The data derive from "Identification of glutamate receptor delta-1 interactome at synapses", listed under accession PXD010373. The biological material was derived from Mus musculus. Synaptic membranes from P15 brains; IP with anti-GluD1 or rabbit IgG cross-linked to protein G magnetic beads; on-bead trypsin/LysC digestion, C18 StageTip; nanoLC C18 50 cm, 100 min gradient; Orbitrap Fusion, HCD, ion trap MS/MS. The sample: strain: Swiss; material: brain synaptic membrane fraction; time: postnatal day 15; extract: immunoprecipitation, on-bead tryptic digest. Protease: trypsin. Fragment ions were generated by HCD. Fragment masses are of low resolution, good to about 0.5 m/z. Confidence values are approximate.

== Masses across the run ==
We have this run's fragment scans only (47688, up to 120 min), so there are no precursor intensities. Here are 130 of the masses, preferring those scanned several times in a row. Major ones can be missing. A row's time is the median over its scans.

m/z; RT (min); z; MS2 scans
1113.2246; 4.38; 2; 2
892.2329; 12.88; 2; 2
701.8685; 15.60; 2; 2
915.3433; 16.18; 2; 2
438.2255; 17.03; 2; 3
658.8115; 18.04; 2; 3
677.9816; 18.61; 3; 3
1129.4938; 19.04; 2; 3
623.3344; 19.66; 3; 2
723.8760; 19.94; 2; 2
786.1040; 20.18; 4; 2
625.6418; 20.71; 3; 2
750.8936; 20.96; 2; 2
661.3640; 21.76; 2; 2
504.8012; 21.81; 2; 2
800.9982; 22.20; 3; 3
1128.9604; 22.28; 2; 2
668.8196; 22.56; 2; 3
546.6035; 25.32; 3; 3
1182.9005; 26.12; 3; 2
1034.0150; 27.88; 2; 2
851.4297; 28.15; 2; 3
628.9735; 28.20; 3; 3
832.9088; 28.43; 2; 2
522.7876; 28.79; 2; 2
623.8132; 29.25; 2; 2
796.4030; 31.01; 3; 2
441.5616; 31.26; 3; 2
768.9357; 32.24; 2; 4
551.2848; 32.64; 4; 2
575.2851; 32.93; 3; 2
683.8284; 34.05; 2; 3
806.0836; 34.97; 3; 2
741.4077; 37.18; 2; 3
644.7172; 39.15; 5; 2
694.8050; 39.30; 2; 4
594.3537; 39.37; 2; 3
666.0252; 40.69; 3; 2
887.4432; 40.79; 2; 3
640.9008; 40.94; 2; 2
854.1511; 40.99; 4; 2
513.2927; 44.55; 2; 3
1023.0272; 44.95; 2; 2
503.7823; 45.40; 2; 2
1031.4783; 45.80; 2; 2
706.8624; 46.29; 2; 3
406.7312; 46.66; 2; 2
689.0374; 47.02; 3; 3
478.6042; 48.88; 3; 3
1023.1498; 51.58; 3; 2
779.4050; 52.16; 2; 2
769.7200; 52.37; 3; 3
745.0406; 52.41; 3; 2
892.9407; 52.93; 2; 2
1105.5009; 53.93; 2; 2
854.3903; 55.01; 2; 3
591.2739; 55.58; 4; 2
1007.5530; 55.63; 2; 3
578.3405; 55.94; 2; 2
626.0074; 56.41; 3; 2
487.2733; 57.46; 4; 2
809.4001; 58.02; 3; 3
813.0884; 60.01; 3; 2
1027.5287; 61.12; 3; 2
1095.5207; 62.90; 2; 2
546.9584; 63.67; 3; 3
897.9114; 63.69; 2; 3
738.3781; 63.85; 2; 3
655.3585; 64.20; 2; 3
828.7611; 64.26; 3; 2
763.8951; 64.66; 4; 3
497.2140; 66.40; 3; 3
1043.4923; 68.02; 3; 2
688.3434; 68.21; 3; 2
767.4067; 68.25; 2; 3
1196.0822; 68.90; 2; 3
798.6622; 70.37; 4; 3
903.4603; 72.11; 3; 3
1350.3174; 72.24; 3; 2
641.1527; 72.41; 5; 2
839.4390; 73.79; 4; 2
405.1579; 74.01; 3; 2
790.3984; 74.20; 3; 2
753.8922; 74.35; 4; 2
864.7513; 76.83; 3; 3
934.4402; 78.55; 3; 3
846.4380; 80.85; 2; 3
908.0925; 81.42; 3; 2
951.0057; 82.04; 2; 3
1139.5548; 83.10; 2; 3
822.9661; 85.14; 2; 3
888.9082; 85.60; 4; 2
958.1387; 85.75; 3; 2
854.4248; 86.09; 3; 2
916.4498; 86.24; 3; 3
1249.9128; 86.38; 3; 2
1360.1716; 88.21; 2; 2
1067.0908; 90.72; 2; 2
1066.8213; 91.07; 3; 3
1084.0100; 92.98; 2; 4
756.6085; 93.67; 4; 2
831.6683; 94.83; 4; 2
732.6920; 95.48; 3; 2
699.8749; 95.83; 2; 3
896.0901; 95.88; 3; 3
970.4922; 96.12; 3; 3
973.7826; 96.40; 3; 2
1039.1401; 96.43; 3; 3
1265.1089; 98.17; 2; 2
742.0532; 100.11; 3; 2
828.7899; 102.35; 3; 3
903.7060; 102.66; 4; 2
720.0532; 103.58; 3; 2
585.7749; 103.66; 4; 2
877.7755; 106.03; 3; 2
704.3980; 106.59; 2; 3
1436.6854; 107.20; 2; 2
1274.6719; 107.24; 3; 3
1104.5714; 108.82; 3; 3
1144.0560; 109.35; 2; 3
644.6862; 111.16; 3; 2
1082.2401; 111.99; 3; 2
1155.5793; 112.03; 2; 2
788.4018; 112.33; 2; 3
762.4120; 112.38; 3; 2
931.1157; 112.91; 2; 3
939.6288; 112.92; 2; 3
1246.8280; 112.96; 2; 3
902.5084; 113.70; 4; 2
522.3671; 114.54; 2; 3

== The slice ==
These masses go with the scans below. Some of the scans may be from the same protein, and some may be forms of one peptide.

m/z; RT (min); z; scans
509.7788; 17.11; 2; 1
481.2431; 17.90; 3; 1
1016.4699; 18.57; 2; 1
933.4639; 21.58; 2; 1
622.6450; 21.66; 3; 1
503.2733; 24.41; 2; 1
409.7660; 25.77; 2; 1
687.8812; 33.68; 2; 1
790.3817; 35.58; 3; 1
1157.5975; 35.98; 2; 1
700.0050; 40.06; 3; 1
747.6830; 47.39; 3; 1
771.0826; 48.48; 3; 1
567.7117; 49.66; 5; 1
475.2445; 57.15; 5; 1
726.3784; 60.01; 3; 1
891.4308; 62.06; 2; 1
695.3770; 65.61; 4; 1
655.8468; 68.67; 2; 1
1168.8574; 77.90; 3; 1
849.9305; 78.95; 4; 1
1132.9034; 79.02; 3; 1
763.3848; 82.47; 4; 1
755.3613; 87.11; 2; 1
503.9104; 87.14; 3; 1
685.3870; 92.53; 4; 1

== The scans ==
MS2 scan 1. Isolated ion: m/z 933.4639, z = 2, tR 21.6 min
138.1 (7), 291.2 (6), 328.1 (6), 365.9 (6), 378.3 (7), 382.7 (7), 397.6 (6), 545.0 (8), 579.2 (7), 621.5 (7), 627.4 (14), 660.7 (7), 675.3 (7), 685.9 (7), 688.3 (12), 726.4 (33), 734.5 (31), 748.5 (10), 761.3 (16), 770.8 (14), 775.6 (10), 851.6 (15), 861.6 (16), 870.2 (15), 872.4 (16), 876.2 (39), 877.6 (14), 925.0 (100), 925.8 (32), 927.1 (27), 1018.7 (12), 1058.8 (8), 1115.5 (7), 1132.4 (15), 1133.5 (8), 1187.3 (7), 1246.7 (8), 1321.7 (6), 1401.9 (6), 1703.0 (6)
ID: DLVHRLPGGNNSNNSGSK
ID confidence: 90%
From: Catenin delta-2 (Ctnnd2, O35927)
Peak identities: 291.2 y3 | 378.3 y4 | 1132.4 y12 | 1401.9 y14 | 876.2 y17++ | 328.1 b3 | 621.5 b5 | 734.5 b6 | 688.3 b13++ | 675.3 y7-H2O | 1115.5 y12-NH3 | 1703.0 b17-NH3 | 851.6 b17-H2O++ | 761.3 y15-H2O++ or y15-NH3++ | 1133.5 y12 M+1

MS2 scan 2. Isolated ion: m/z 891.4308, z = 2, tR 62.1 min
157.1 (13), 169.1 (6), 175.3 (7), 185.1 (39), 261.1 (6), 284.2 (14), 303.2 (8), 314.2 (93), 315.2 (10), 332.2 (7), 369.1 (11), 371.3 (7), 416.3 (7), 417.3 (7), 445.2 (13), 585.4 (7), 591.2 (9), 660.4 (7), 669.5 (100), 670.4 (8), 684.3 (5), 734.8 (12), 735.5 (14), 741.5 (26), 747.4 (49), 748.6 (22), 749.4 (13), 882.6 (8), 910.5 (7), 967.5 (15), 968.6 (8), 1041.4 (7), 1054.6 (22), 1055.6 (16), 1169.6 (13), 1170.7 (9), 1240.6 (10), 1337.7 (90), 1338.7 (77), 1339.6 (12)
ID: LAEMPADSGYPAYLGAR
ID confidence: 99%
From: V-type proton ATPase catalytic subunit A (Atp6v1a, P50516)
Peak identities: 175.3 y1 | 303.2 y3 | 416.3 y4 | 747.4 y7 | 910.5 y8 | 967.5 y9 | 1054.6 y10 | 1169.6 y11 | 1240.6 y12 | 1337.7 y13 | 669.5 y13++ | 734.8 y14++ | 185.1 b2 | 314.2 b3 | 445.2 b4 | 660.4 y13-H2O++ | 157.1 a2 or y1-H2O | 882.6 prec-H2O++ | 748.6 y7 M+1 | 968.6 y9 M+1 | 1055.6 y10 M+1 | 1170.7 y11 M+1 | 1338.7 y13 M+1

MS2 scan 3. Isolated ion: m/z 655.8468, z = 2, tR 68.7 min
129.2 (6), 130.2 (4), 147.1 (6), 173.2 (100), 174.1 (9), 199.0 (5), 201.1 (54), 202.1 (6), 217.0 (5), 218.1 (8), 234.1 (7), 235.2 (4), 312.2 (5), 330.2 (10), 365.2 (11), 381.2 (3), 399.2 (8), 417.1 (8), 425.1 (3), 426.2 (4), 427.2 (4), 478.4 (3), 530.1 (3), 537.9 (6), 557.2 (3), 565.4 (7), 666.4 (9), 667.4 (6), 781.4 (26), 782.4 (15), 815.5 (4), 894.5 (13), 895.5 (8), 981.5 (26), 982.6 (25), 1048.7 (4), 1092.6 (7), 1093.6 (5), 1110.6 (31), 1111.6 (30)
ID: SLESLDTSLFAK
ID confidence: 99%
From: Splicing factor 3A subunit 3 (Sf3a3, Q9D554)
Peak identities: 147.1 y1 | 218.1 y2 | 365.2 y3 | 478.4 y4 | 565.4 y5 | 666.4 y6 | 781.4 y7 | 894.5 y8 | 981.5 y9 | 1110.6 y10 | 201.1 b2 | 330.2 b3 | 417.1 b4 | 530.1 b5 | 129.2 y1-H2O | 1092.6 y10-H2O | 312.2 b3-H2O | 399.2 b4-H2O | 173.2 a2 | 782.4 y7 M+1 | 895.5 y8 M+1

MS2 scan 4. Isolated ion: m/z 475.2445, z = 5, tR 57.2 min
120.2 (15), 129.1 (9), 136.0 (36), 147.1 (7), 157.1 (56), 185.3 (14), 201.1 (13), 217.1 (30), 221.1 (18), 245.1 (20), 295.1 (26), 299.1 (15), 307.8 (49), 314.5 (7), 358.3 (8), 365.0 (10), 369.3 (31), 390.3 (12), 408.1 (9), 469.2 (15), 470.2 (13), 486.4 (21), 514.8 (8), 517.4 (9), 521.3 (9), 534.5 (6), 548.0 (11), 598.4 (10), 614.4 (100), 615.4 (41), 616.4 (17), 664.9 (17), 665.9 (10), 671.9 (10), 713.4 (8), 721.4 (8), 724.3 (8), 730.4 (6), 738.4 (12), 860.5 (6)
ID: ALDEYYDKHFTEFVPLRTK
ID confidence: 90%
From: V-type proton ATPase catalytic subunit A (Atp6v1a, P50516)
Peak identities: 147.1 y1 | 517.4 y4 | 614.4 y5 | 307.8 y5++ | 713.4 y6 | 860.5 y7 | 730.4 y17+++ | 185.3 b2 | 129.1 y1-H2O | 157.1 a2 | 120.2 imm(F) | 136.0 imm(Y) | 615.4 y5 M+1

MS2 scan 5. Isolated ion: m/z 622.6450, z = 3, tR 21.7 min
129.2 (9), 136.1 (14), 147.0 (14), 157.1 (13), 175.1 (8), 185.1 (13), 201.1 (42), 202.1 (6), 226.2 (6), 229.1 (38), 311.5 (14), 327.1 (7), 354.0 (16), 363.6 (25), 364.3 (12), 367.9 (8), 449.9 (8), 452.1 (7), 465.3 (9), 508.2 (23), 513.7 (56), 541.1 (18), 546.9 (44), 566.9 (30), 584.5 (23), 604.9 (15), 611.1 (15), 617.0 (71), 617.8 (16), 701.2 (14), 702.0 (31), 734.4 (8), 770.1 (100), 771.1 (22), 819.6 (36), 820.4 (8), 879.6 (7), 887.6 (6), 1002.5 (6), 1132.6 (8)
ID: DLVHRLPGGNNSNNSGSK
ID confidence: 90%
From: Catenin delta-2 (Ctnnd2, O35927)
Peak identities: 147.0 y1 | 1132.6 y12 | 566.9 y12++ | 701.2 y14++ | 770.1 y15++ | 513.7 y15+++ | 819.6 y16++ | 546.9 y16+++ | 584.5 y17+++ | 229.1 b2 | 465.3 b4 | 311.5 b5++ | 734.4 b6 | 367.9 b6++ | 354.0 b10+++ | 129.2 y1-H2O | 452.1 y9-H2O++ | 201.1 a2 | 617.0 prec-H2O+++

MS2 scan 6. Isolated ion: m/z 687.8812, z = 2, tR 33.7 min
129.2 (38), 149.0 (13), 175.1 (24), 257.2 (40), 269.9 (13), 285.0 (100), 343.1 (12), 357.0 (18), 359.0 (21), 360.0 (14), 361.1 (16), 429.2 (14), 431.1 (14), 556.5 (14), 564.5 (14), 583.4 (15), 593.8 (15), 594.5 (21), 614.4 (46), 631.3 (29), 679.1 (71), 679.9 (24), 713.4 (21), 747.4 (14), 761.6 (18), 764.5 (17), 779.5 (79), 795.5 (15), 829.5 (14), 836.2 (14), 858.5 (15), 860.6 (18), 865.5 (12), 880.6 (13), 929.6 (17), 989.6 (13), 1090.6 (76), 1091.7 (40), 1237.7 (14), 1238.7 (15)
Relative to scan 4, the neutral mass is about 997.44 Da lighter. The peaks in common include scan 4's y5, y6 and y7.
ID: HFTEFVPLRTK
ID confidence: 99%
From: V-type proton ATPase catalytic subunit A (Atp6v1a, P50516)
Peak identities: 614.4 y5 | 713.4 y6 | 860.6 y7 | 431.1 y7++ | 989.6 y8 | 1090.6 y9 | 1237.7 y10 | 285.0 b2 | 761.6 b6 | 858.5 b7 | 564.5 b9++ | 129.2 y1-H2O | 257.2 a2 | 679.1 prec-H2O++ | 1091.7 y9 M+1

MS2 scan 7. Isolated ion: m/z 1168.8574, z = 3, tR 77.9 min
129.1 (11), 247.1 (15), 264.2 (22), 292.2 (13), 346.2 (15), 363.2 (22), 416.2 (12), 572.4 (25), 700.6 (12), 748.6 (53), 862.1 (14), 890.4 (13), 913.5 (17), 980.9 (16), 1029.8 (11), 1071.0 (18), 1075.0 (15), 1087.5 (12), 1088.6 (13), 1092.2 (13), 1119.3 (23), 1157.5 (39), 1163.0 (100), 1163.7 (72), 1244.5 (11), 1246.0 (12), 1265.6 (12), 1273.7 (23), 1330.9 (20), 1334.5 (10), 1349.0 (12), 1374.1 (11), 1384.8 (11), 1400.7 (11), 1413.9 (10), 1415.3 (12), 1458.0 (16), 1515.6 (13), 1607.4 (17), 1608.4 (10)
ID: no peptide assigned

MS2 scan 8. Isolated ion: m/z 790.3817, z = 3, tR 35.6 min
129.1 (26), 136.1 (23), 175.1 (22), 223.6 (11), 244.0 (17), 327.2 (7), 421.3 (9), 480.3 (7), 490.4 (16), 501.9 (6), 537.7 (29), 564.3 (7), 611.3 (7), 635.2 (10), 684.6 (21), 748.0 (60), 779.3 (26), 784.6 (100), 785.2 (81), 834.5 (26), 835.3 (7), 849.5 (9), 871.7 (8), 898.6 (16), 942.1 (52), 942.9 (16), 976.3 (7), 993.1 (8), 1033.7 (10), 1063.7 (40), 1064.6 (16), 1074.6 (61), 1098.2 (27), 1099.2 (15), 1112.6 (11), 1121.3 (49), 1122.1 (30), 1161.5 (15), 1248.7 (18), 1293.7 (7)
ID: KDGWSQYHFVASSSTIERDR
ID confidence: 90%
From: Catenin delta-2 (Ctnnd2, O35927)
Peak identities: 175.1 y1 | 223.6 y3++ | 611.3 y11++ | 834.5 y14++ | 898.6 y15++ | 942.1 y16++ | 1063.7 y18++ | 501.9 b8++ | 1248.7 b10 | 1098.2 b19++ | 244.0 b2 or b4++ | 684.6 y12++ or y17-H2O+++ | 1121.3 y19++ or y10 | 784.6 prec-H2O+++ | 136.1 imm(Y)

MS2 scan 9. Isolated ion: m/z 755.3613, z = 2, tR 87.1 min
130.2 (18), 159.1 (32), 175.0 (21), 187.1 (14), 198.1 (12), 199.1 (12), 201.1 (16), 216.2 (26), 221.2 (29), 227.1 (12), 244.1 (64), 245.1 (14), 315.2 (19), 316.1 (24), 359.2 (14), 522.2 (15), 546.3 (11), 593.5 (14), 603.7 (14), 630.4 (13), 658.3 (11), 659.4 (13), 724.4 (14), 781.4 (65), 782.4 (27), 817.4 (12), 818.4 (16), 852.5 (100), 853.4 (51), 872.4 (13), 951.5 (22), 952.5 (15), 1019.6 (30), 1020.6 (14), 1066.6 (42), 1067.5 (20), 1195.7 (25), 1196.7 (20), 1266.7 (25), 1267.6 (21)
ID: GWAEDVAGMAYALR
ID confidence: 99%
From: Catenin delta-2 (Ctnnd2, O35927)
Peak identities: 175.0 y1 | 359.2 y3 | 522.2 y4 | 593.5 y5 | 724.4 y6 | 781.4 y7 | 852.5 y8 | 951.5 y9 | 1066.6 y10 | 1195.7 y11 | 1266.7 y12 | 244.1 b2 | 315.2 b3 | 658.3 b6 | 227.1 b2-NH3 | 216.2 a2 | 630.4 a6 | 159.1 imm(W) | 782.4 y7 M+1 | 853.4 y8 M+1 | 952.5 y9 M+1 | 1067.5 y10 M+1 | 1196.7 y11 M+1 | 1267.6 y12 M+1

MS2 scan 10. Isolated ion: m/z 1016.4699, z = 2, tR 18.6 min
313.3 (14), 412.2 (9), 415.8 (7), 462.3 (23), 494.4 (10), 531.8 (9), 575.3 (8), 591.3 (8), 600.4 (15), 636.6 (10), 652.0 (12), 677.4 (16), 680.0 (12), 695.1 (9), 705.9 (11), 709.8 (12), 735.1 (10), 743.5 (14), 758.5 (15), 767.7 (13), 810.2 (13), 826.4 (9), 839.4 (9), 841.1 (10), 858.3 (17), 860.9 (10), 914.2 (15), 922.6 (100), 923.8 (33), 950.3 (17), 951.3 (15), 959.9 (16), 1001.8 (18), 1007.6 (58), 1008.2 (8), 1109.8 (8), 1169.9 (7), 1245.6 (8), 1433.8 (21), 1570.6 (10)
ID: STPSQVTSEEKDGHSPMSK
ID confidence: 90%
From: Microtubule-associated protein 1A (Map1a, Q9QYR6)
Peak identities: 462.3 y4 | 743.5 y7 | 858.3 y8 | 922.6 y17++ | 600.4 b6 | 1570.6 b15 | 1007.6 prec-H2O++

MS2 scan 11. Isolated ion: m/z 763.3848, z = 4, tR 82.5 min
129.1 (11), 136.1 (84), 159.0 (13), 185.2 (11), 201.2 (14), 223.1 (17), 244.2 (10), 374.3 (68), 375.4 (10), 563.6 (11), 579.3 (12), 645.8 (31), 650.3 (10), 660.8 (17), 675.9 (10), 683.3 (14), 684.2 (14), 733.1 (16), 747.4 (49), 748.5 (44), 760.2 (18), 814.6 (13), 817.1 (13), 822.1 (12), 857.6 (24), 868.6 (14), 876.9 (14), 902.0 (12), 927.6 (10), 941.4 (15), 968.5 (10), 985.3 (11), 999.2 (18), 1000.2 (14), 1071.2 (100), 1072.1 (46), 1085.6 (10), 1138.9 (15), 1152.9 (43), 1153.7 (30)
ID: WAEALREISGRLAEMPADSGYPAYLGAR
ID confidence: 90%
From: V-type proton ATPase catalytic subunit A (Atp6v1a, P50516)
Peak identities: 579.3 y5 | 650.3 y6 | 747.4 y7 | 374.3 y7++ | 857.6 b15++ | 999.2 b18++ | 1071.2 b20++ | 1152.9 b21++ | 1085.6 a10 | 941.4 b17++ or a8 | 136.1 imm(Y) | 159.0 imm(W)

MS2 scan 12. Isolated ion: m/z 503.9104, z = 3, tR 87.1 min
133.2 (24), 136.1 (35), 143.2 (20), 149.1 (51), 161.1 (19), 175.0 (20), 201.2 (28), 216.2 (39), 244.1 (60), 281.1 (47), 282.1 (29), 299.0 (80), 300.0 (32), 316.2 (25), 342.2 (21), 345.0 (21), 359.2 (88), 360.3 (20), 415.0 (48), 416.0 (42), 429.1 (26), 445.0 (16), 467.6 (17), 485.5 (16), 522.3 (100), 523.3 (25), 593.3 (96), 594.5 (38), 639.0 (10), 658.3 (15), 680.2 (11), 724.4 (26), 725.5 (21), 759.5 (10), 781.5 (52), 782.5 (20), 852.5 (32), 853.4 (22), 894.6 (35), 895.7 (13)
Same neutral mass as scan 9, at another charge and at about the same time. The peaks in common include scan 9's b6, y1, y3, y4, y5, y6, y7 and y8.
ID: GWAEDVAGMAYALR
ID confidence: 99%
From: Catenin delta-2 (Ctnnd2, O35927)
Peak identities: 175.0 y1 | 359.2 y3 | 522.3 y4 | 593.3 y5 | 724.4 y6 | 781.5 y7 | 852.5 y8 | 244.1 b2 | 658.3 b6 | 342.2 y3-NH3 | 216.2 a2 | 136.1 imm(Y) | 360.3 y3 M+1 | 523.3 y4 M+1 | 594.5 y5 M+1 | 782.5 y7 M+1 | 853.4 y8 M+1

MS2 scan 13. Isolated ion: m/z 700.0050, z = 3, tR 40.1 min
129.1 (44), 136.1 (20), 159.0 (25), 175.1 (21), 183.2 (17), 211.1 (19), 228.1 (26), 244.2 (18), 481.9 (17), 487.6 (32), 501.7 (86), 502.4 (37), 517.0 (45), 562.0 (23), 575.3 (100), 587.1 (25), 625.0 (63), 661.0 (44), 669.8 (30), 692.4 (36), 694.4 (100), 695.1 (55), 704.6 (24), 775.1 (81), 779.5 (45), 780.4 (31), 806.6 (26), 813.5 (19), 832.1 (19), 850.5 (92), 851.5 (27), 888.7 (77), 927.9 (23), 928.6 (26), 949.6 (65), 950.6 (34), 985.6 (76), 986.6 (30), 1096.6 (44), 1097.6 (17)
Compared with scan 8, this peptide measures about 271.13 Da lighter. The peaks in common include that scan's b8++ and y1. Shifted by that mass, divided by the ion's charge: that scan's y16++ to 806.6 (y14++ here), y18++ to 927.9 (y16++ here).
ID: KDGWSQYHFVASSSTIER
ID confidence: 99%
From: Catenin delta-2 (Ctnnd2, O35927)
Peak identities: 175.1 y1 | 692.4 y6 | 779.5 y7 | 850.5 y8 | 949.6 y9 | 1096.6 y10 | 806.6 y14++ | 927.9 y16++ | 985.6 y17++ | 244.2 b2 | 501.7 b8++ | 575.3 b9++ | 625.0 b10++ | 694.4 prec-H2O+++ | 136.1 imm(Y) | 159.0 imm(W) | 851.5 y8 M+1 | 950.6 y9 M+1 | 1097.6 y10 M+1

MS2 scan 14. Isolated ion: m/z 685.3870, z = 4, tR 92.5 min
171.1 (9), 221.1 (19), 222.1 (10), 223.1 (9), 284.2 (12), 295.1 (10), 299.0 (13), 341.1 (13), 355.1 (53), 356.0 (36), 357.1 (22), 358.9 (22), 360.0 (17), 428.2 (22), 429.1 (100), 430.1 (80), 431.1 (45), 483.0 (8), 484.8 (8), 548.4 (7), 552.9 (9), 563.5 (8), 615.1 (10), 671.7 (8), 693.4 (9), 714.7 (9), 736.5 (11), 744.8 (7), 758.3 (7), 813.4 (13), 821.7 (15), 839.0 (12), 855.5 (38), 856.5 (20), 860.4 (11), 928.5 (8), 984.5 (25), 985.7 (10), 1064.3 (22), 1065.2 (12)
ID: LGIQAEPLYRVVSNTIEPLTLFHK
ID confidence: 90%
From: Microtubule-associated protein 1A (Map1a, Q9QYR6)
Peak identities: 758.3 y6 | 855.5 y7 | 428.2 y7++ | 984.5 y8 | 1064.3 y18++ | 171.1 b2 | 821.7 b15++ | 284.2 y2 or b3 | 856.5 y7 M+1 | 985.7 y8 M+1

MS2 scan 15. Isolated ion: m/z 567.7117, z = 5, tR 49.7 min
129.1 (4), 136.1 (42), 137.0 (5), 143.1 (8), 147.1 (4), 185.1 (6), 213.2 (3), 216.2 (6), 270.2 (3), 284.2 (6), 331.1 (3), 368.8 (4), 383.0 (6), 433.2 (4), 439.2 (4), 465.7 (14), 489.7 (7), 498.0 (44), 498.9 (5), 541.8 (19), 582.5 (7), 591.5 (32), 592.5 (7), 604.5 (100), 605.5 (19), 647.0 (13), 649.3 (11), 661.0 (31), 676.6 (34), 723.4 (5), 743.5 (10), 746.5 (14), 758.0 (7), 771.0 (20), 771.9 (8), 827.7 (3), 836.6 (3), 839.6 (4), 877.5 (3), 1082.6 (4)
ID: NLRVGSHITGGDIYGIVNENSLIKHK
ID confidence: 99%
From: V-type proton ATPase catalytic subunit A (Atp6v1a, P50516)
Peak identities: 147.1 y1 | 284.2 y2 | 839.6 y7 | 1082.6 y9 | 541.8 y9++ | 591.5 y10++ | 676.6 y12++ | 758.0 y13++ | 383.0 b7++ | 877.5 b8 | 439.2 b8++ | 604.5 b12++ | 661.0 b13++ | 827.7 b16++ | 129.1 y1-H2O | 746.5 b7-H2O | 771.0 b15++ or b22+++ | 136.1 imm(Y)

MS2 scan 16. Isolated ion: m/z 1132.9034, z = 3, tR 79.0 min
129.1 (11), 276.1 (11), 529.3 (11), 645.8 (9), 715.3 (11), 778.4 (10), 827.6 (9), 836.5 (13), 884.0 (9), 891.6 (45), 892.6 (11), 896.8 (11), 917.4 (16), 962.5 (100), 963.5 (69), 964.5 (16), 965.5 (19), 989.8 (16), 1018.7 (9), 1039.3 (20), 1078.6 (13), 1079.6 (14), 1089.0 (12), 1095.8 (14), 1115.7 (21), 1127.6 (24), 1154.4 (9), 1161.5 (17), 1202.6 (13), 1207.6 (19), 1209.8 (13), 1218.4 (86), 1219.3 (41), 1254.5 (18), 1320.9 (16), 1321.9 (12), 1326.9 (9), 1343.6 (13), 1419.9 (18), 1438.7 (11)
ID: NRGSVTYIAPPGNYDASDVVLELEFEGVKEK
ID confidence: 90%
From: V-type proton ATPase catalytic subunit A (Atp6v1a, P50516)
Peak identities: 276.1 y2 | 836.5 y7 | 965.5 y8 | 1078.6 y9 | 1207.6 y10 | 1320.9 y11 | 1419.9 y12 | 896.8 y16++ | 1218.4 y22++ | 778.4 b7 | 891.6 b8 | 962.5 b9 | 989.8 b19++ | 1039.3 b20++ | 1095.8 b21++ | 129.1 y1-H2O | 1438.7 b27-H2O++ | 892.6 b8 M+1 | 963.5 b9 M+1 | 1321.9 y11 M+1

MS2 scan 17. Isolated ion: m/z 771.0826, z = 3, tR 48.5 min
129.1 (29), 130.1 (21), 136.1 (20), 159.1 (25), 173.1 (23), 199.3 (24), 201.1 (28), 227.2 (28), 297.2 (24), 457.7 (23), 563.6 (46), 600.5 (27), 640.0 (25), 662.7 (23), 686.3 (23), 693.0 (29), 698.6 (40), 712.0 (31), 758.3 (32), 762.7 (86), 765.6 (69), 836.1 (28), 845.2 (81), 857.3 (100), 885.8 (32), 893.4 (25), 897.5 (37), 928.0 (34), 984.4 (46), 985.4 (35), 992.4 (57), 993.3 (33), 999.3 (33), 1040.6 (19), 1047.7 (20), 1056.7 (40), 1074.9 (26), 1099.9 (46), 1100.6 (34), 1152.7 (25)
ID: ISQQQEQLLMKSPTVPTPGTK
ID confidence: 90%
From: Calmodulin-regulated spectrin-associated protein 1 (Camsap1, A2AHC3)
Peak identities: 897.5 y9 | 984.4 y10 | 928.0 y17++ | 992.4 y18++ | 1099.9 y20++ | 201.1 b2 | 129.1 y1-H2O | 173.1 a2 | 686.3 a6 | 1040.6 a9 | 600.5 y6 or b10++ | 985.4 y10 M+1

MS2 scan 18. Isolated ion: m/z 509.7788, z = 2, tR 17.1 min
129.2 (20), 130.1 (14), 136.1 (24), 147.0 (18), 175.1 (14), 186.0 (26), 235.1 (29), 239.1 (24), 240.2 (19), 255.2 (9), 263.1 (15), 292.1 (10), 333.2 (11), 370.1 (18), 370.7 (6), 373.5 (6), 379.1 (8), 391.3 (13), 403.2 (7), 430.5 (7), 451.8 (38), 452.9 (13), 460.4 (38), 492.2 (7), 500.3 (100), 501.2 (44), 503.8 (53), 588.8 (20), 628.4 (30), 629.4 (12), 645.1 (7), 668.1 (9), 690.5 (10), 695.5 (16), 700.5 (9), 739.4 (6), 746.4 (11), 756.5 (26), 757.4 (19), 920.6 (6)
ID: VYQKPPMR
ID confidence: 99%
From: Catenin delta-2 (Ctnnd2, O35927)
Peak identities: 175.1 y1 | 403.2 y3 | 500.3 y4 | 628.4 y5 | 756.5 y6 | 460.4 y7++ | 263.1 b2 | 391.3 b3 | 739.4 y6-NH3 | 235.1 a2 | 136.1 imm(Y) | 501.2 y4 M+1 | 629.4 y5 M+1

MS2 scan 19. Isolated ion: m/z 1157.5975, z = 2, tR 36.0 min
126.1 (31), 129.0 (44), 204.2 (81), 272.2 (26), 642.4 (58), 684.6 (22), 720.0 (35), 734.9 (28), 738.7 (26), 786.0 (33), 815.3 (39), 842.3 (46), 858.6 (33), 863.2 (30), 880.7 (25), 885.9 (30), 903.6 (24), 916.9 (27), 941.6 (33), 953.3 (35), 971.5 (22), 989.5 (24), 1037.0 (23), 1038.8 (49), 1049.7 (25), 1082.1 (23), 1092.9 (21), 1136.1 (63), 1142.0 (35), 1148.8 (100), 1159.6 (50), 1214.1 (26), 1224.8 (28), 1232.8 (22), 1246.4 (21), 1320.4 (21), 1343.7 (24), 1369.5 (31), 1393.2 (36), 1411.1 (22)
ID: HSQELYATATLQRPGSLAAGSR
ID confidence: 60%
From: Catenin delta-2 (Ctnnd2, O35927), if the peptide is right
Peak identities: 815.3 y9 | 971.5 y10 | 916.9 y18++ | 1343.7 b12 | 1148.8 prec-H2O++

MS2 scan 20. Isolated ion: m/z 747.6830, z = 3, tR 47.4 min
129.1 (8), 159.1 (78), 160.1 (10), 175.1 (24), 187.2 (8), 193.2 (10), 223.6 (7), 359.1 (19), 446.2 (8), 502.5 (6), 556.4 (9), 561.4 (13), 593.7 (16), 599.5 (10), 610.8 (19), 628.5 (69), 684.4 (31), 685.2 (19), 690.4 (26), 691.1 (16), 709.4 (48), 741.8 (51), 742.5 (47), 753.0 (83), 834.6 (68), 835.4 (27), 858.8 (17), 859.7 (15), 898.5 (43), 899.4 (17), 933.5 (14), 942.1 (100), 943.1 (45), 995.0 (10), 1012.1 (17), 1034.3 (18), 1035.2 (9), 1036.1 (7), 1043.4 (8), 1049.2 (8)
Relative to scan 8, the neutral mass is about 128.10 Da lighter. The peaks in common include that scan's y1, y11++, y14++ and y16++. Moved by the same mass, divided by the ion's charge: that scan's b19++ to 1034.3 (b18++ here).
ID: DGWSQYHFVASSSTIERDR
ID confidence: 99%
From: Catenin delta-2 (Ctnnd2, O35927)
Peak identities: 175.1 y1 | 561.4 y10++ | 610.8 y11++ | 684.4 y12++ | 753.0 y13++ | 834.6 y14++ | 599.5 y15+++ | 942.1 y16++ | 628.5 y16+++ | 690.4 y17+++ | 359.1 b3 | 1034.3 b18++ | 446.2 y3 or b4 | 709.4 y18+++ or a6 | 898.5 y15++ or b16++ | 741.8 prec-H2O+++ | 159.1 imm(W)

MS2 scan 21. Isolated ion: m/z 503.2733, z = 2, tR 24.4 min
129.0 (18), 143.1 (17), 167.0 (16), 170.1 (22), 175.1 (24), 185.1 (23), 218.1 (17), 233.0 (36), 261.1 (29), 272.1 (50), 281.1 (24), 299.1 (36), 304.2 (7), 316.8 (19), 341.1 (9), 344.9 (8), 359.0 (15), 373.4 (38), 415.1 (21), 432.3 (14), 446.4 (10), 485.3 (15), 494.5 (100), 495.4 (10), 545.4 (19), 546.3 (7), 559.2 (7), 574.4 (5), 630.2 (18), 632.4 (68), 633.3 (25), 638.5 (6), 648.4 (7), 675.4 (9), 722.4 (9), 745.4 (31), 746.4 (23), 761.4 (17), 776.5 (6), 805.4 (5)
ID: EMISLKER
ID confidence: 99%
From: Catenin delta-2 (Ctnnd2, O35927)
Peak identities: 175.1 y1 | 304.2 y2 | 432.3 y3 | 545.4 y4 | 632.4 y5 | 316.8 y5++ | 745.4 y6 | 373.4 y6++ | 261.1 b2 | 574.4 b5 | 233.0 a2 | 494.5 prec-H2O++ | 633.3 y5 M+1

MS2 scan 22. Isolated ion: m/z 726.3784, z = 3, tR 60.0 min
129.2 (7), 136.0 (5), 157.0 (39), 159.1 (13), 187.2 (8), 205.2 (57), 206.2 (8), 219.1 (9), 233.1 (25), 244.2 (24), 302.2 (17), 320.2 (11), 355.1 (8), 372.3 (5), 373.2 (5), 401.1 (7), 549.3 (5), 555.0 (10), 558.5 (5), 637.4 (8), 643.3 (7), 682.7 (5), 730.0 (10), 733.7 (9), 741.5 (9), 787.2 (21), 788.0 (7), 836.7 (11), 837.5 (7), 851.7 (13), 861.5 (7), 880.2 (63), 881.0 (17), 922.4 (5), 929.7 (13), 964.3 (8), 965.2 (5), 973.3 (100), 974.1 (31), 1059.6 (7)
ID: TMSVSVDALTIHNHLWQPK
ID confidence: 99%
From: Calmodulin-regulated spectrin-associated protein 1 (Camsap1, A2AHC3)
Peak identities: 244.2 y2 | 372.3 y3 | 922.4 y7 | 1059.6 y8 | 637.4 y10++ | 787.2 y13++ | 836.7 y14++ | 880.2 y15++ | 929.7 y16++ | 973.3 y17++ | 233.1 b2 | 320.2 b3 | 129.2 y1-H2O | 355.1 y3-NH3 | 302.2 b3-H2O | 401.1 b4-H2O | 205.2 a2 | 159.1 imm(W)

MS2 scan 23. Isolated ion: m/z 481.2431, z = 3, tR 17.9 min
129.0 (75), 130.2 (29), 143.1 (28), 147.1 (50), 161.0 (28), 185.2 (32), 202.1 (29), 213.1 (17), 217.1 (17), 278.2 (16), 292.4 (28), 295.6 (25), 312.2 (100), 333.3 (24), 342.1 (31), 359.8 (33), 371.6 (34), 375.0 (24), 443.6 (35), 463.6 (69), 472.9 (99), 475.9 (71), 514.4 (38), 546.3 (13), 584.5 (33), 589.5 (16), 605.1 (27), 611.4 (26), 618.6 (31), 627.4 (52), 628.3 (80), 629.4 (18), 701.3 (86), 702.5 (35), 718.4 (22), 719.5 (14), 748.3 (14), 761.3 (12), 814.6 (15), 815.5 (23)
ID: STLRDQINSDHR
ID confidence: 85%
From: Splicing factor 3A subunit 3 (Sf3a3, Q9D554)
Peak identities: 312.2 y2 | 514.4 y4 | 628.3 y5 | 371.6 y6++ | 627.4 y10++ | 701.3 b6 | 814.6 b7 | 611.4 y5-NH3 | 161.0 a2 | 629.4 y5 M+1 | 702.5 b6 M+1

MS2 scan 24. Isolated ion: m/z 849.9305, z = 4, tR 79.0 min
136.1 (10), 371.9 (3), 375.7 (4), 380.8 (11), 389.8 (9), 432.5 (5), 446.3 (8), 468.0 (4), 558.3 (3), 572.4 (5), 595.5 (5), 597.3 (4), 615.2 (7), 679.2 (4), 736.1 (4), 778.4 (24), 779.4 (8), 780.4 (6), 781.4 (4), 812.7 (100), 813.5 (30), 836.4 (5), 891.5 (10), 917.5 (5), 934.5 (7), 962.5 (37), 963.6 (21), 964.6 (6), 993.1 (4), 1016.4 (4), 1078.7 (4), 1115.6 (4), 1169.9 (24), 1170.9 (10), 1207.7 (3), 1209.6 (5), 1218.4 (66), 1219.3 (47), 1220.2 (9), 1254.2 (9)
The same neutral mass as scan 16, at another charge and at about the same time. Shared peaks include scan 16's b7, b8, b9, y7, y9, y10 and y22++.
ID: NRGSVTYIAPPGNYDASDVVLELEFEGVKEK
ID confidence: 90%
From: V-type proton ATPase catalytic subunit A (Atp6v1a, P50516)
Peak identities: 836.4 y7 | 1078.7 y9 | 1207.7 y10 | 1169.9 y21++ | 1218.4 y22++ | 812.7 y22+++ | 615.2 b6 | 778.4 b7 | 389.8 b7++ | 891.5 b8 | 446.3 b8++ | 962.5 b9 | 597.3 b6-H2O | 380.8 b7-H2O++ | 934.5 a9 | 136.1 imm(Y) | 779.4 b7 M+1 | 963.6 b9 M+1

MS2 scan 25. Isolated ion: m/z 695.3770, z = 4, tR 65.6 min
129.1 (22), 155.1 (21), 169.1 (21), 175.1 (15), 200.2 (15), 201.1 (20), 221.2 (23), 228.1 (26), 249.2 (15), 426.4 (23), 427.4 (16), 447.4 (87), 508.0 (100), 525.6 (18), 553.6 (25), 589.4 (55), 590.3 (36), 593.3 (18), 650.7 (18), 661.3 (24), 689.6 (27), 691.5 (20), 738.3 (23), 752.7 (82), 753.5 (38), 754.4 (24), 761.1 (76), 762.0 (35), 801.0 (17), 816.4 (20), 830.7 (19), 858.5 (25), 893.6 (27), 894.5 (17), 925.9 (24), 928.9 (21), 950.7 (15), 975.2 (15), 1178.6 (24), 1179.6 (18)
ID: KAVQGGAAAPVVGAVQPVPGMPPMPQAPR
ID confidence: 90%
From: U1 small nuclear ribonucleoprotein A (Snrpa, Q62189)
Peak identities: 175.1 y1 | 893.6 y8 | 447.4 y8++ | 1178.6 y11 | 200.2 b2 | 426.4 b10++ | 950.7 b11 | 525.6 b12++ | 589.4 b14++ | 801.0 b18++ | 894.5 y8 M+1 | 1179.6 y11 M+1

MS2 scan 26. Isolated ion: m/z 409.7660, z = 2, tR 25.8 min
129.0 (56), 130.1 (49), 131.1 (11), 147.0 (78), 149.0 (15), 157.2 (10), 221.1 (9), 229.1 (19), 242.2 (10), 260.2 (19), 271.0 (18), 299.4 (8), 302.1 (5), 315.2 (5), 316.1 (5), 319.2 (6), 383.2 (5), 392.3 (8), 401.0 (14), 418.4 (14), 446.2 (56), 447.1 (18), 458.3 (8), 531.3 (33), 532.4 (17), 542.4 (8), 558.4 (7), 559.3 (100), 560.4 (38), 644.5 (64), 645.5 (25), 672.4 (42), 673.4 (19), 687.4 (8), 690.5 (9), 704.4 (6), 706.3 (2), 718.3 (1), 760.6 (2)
ID: RAAFLLK
ID confidence: 98%
From: Calmodulin-regulated spectrin-associated protein 1 (Camsap1, A2AHC3)
Peak identities: 147.0 y1 | 260.2 y2 | 446.2 b4 | 559.3 b5 | 672.4 b6 | 242.2 y2-H2O | 129.0 a1 or y1-H2O | 401.0 prec-H2O++ | 447.1 b4 M+1 | 560.4 b5 M+1 | 673.4 b6 M+1

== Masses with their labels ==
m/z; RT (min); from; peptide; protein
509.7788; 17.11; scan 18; VYQKPPMR; Ctnnd2
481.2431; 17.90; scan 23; STLRDQINSDHR; Sf3a3
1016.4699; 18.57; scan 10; STPSQVTSEEKDGHSPMSK; Map1a
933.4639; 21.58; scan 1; DLVHRLPGGNNSNNSGSK; Ctnnd2
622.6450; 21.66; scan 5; DLVHRLPGGNNSNNSGSK; Ctnnd2
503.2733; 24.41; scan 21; EMISLKER; Ctnnd2
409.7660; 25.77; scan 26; RAAFLLK; Camsap1
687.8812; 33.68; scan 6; HFTEFVPLRTK; Atp6v1a
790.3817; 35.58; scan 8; KDGWSQYHFVASSSTIERDR; Ctnnd2
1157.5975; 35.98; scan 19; HSQELYATATLQRPGSLAAGSR (uncertain); Ctnnd2, if the peptide is right
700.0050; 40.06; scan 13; KDGWSQYHFVASSSTIER; Ctnnd2
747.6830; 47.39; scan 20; DGWSQYHFVASSSTIERDR; Ctnnd2
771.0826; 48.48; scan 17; ISQQQEQLLMKSPTVPTPGTK; Camsap1
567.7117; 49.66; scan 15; NLRVGSHITGGDIYGIVNENSLIKHK; Atp6v1a
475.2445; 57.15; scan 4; ALDEYYDKHFTEFVPLRTK; Atp6v1a
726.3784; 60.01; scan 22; TMSVSVDALTIHNHLWQPK; Camsap1
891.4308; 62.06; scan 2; LAEMPADSGYPAYLGAR; Atp6v1a
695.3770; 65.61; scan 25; KAVQGGAAAPVVGAVQPVPGMPPMPQAPR; Snrpa
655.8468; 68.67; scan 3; SLESLDTSLFAK; Sf3a3
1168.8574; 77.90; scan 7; no label; -
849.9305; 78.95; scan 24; NRGSVTYIAPPGNYDASDVVLELEFEGVKEK; Atp6v1a
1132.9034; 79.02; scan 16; NRGSVTYIAPPGNYDASDVVLELEFEGVKEK; Atp6v1a
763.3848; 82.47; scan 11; WAEALREISGRLAEMPADSGYPAYLGAR; Atp6v1a
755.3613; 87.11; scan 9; GWAEDVAGMAYALR; Ctnnd2
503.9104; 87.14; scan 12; GWAEDVAGMAYALR; Ctnnd2
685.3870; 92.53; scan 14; LGIQAEPLYRVVSNTIEPLTLFHK; Map1a

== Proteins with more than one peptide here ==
- Scans 1, 5, 8, 9, 12, 13, 18, 20 and 21: 7 peptides of Catenin delta-2 (Ctnnd2, O35927). These scans cover residues 425-432, 877-890, 958-975, 1050-1069 and 1101-1108 of its 1247 residues. Scan 19 may belong here too.
- Scans 2, 4, 6, 11, 15, 16 and 24: 6 peptides of V-type proton ATPase catalytic subunit A (Atp6v1a, P50516). These scans cover residues 140-165, 172-202, 354-381 and 460-478 of its 617 residues.
- Scans 3 and 23: 2 peptides of Splicing factor 3A subunit 3 (Sf3a3, Q9D554). These scans cover residues 31-42 and 292-303 of its 501 residues.
- Scans 10 and 14: 2 peptides of Microtubule-associated protein 1A (Map1a, Q9QYR6). These scans cover residues 169-192 and 2623-2641 of its 2776 residues.
- Scans 17, 22 and 26: 3 peptides of Calmodulin-regulated spectrin-associated protein 1 (Camsap1, A2AHC3). These scans cover residues 1030-1050, 1268-1274 and 1551-1569 of its 1581 residues.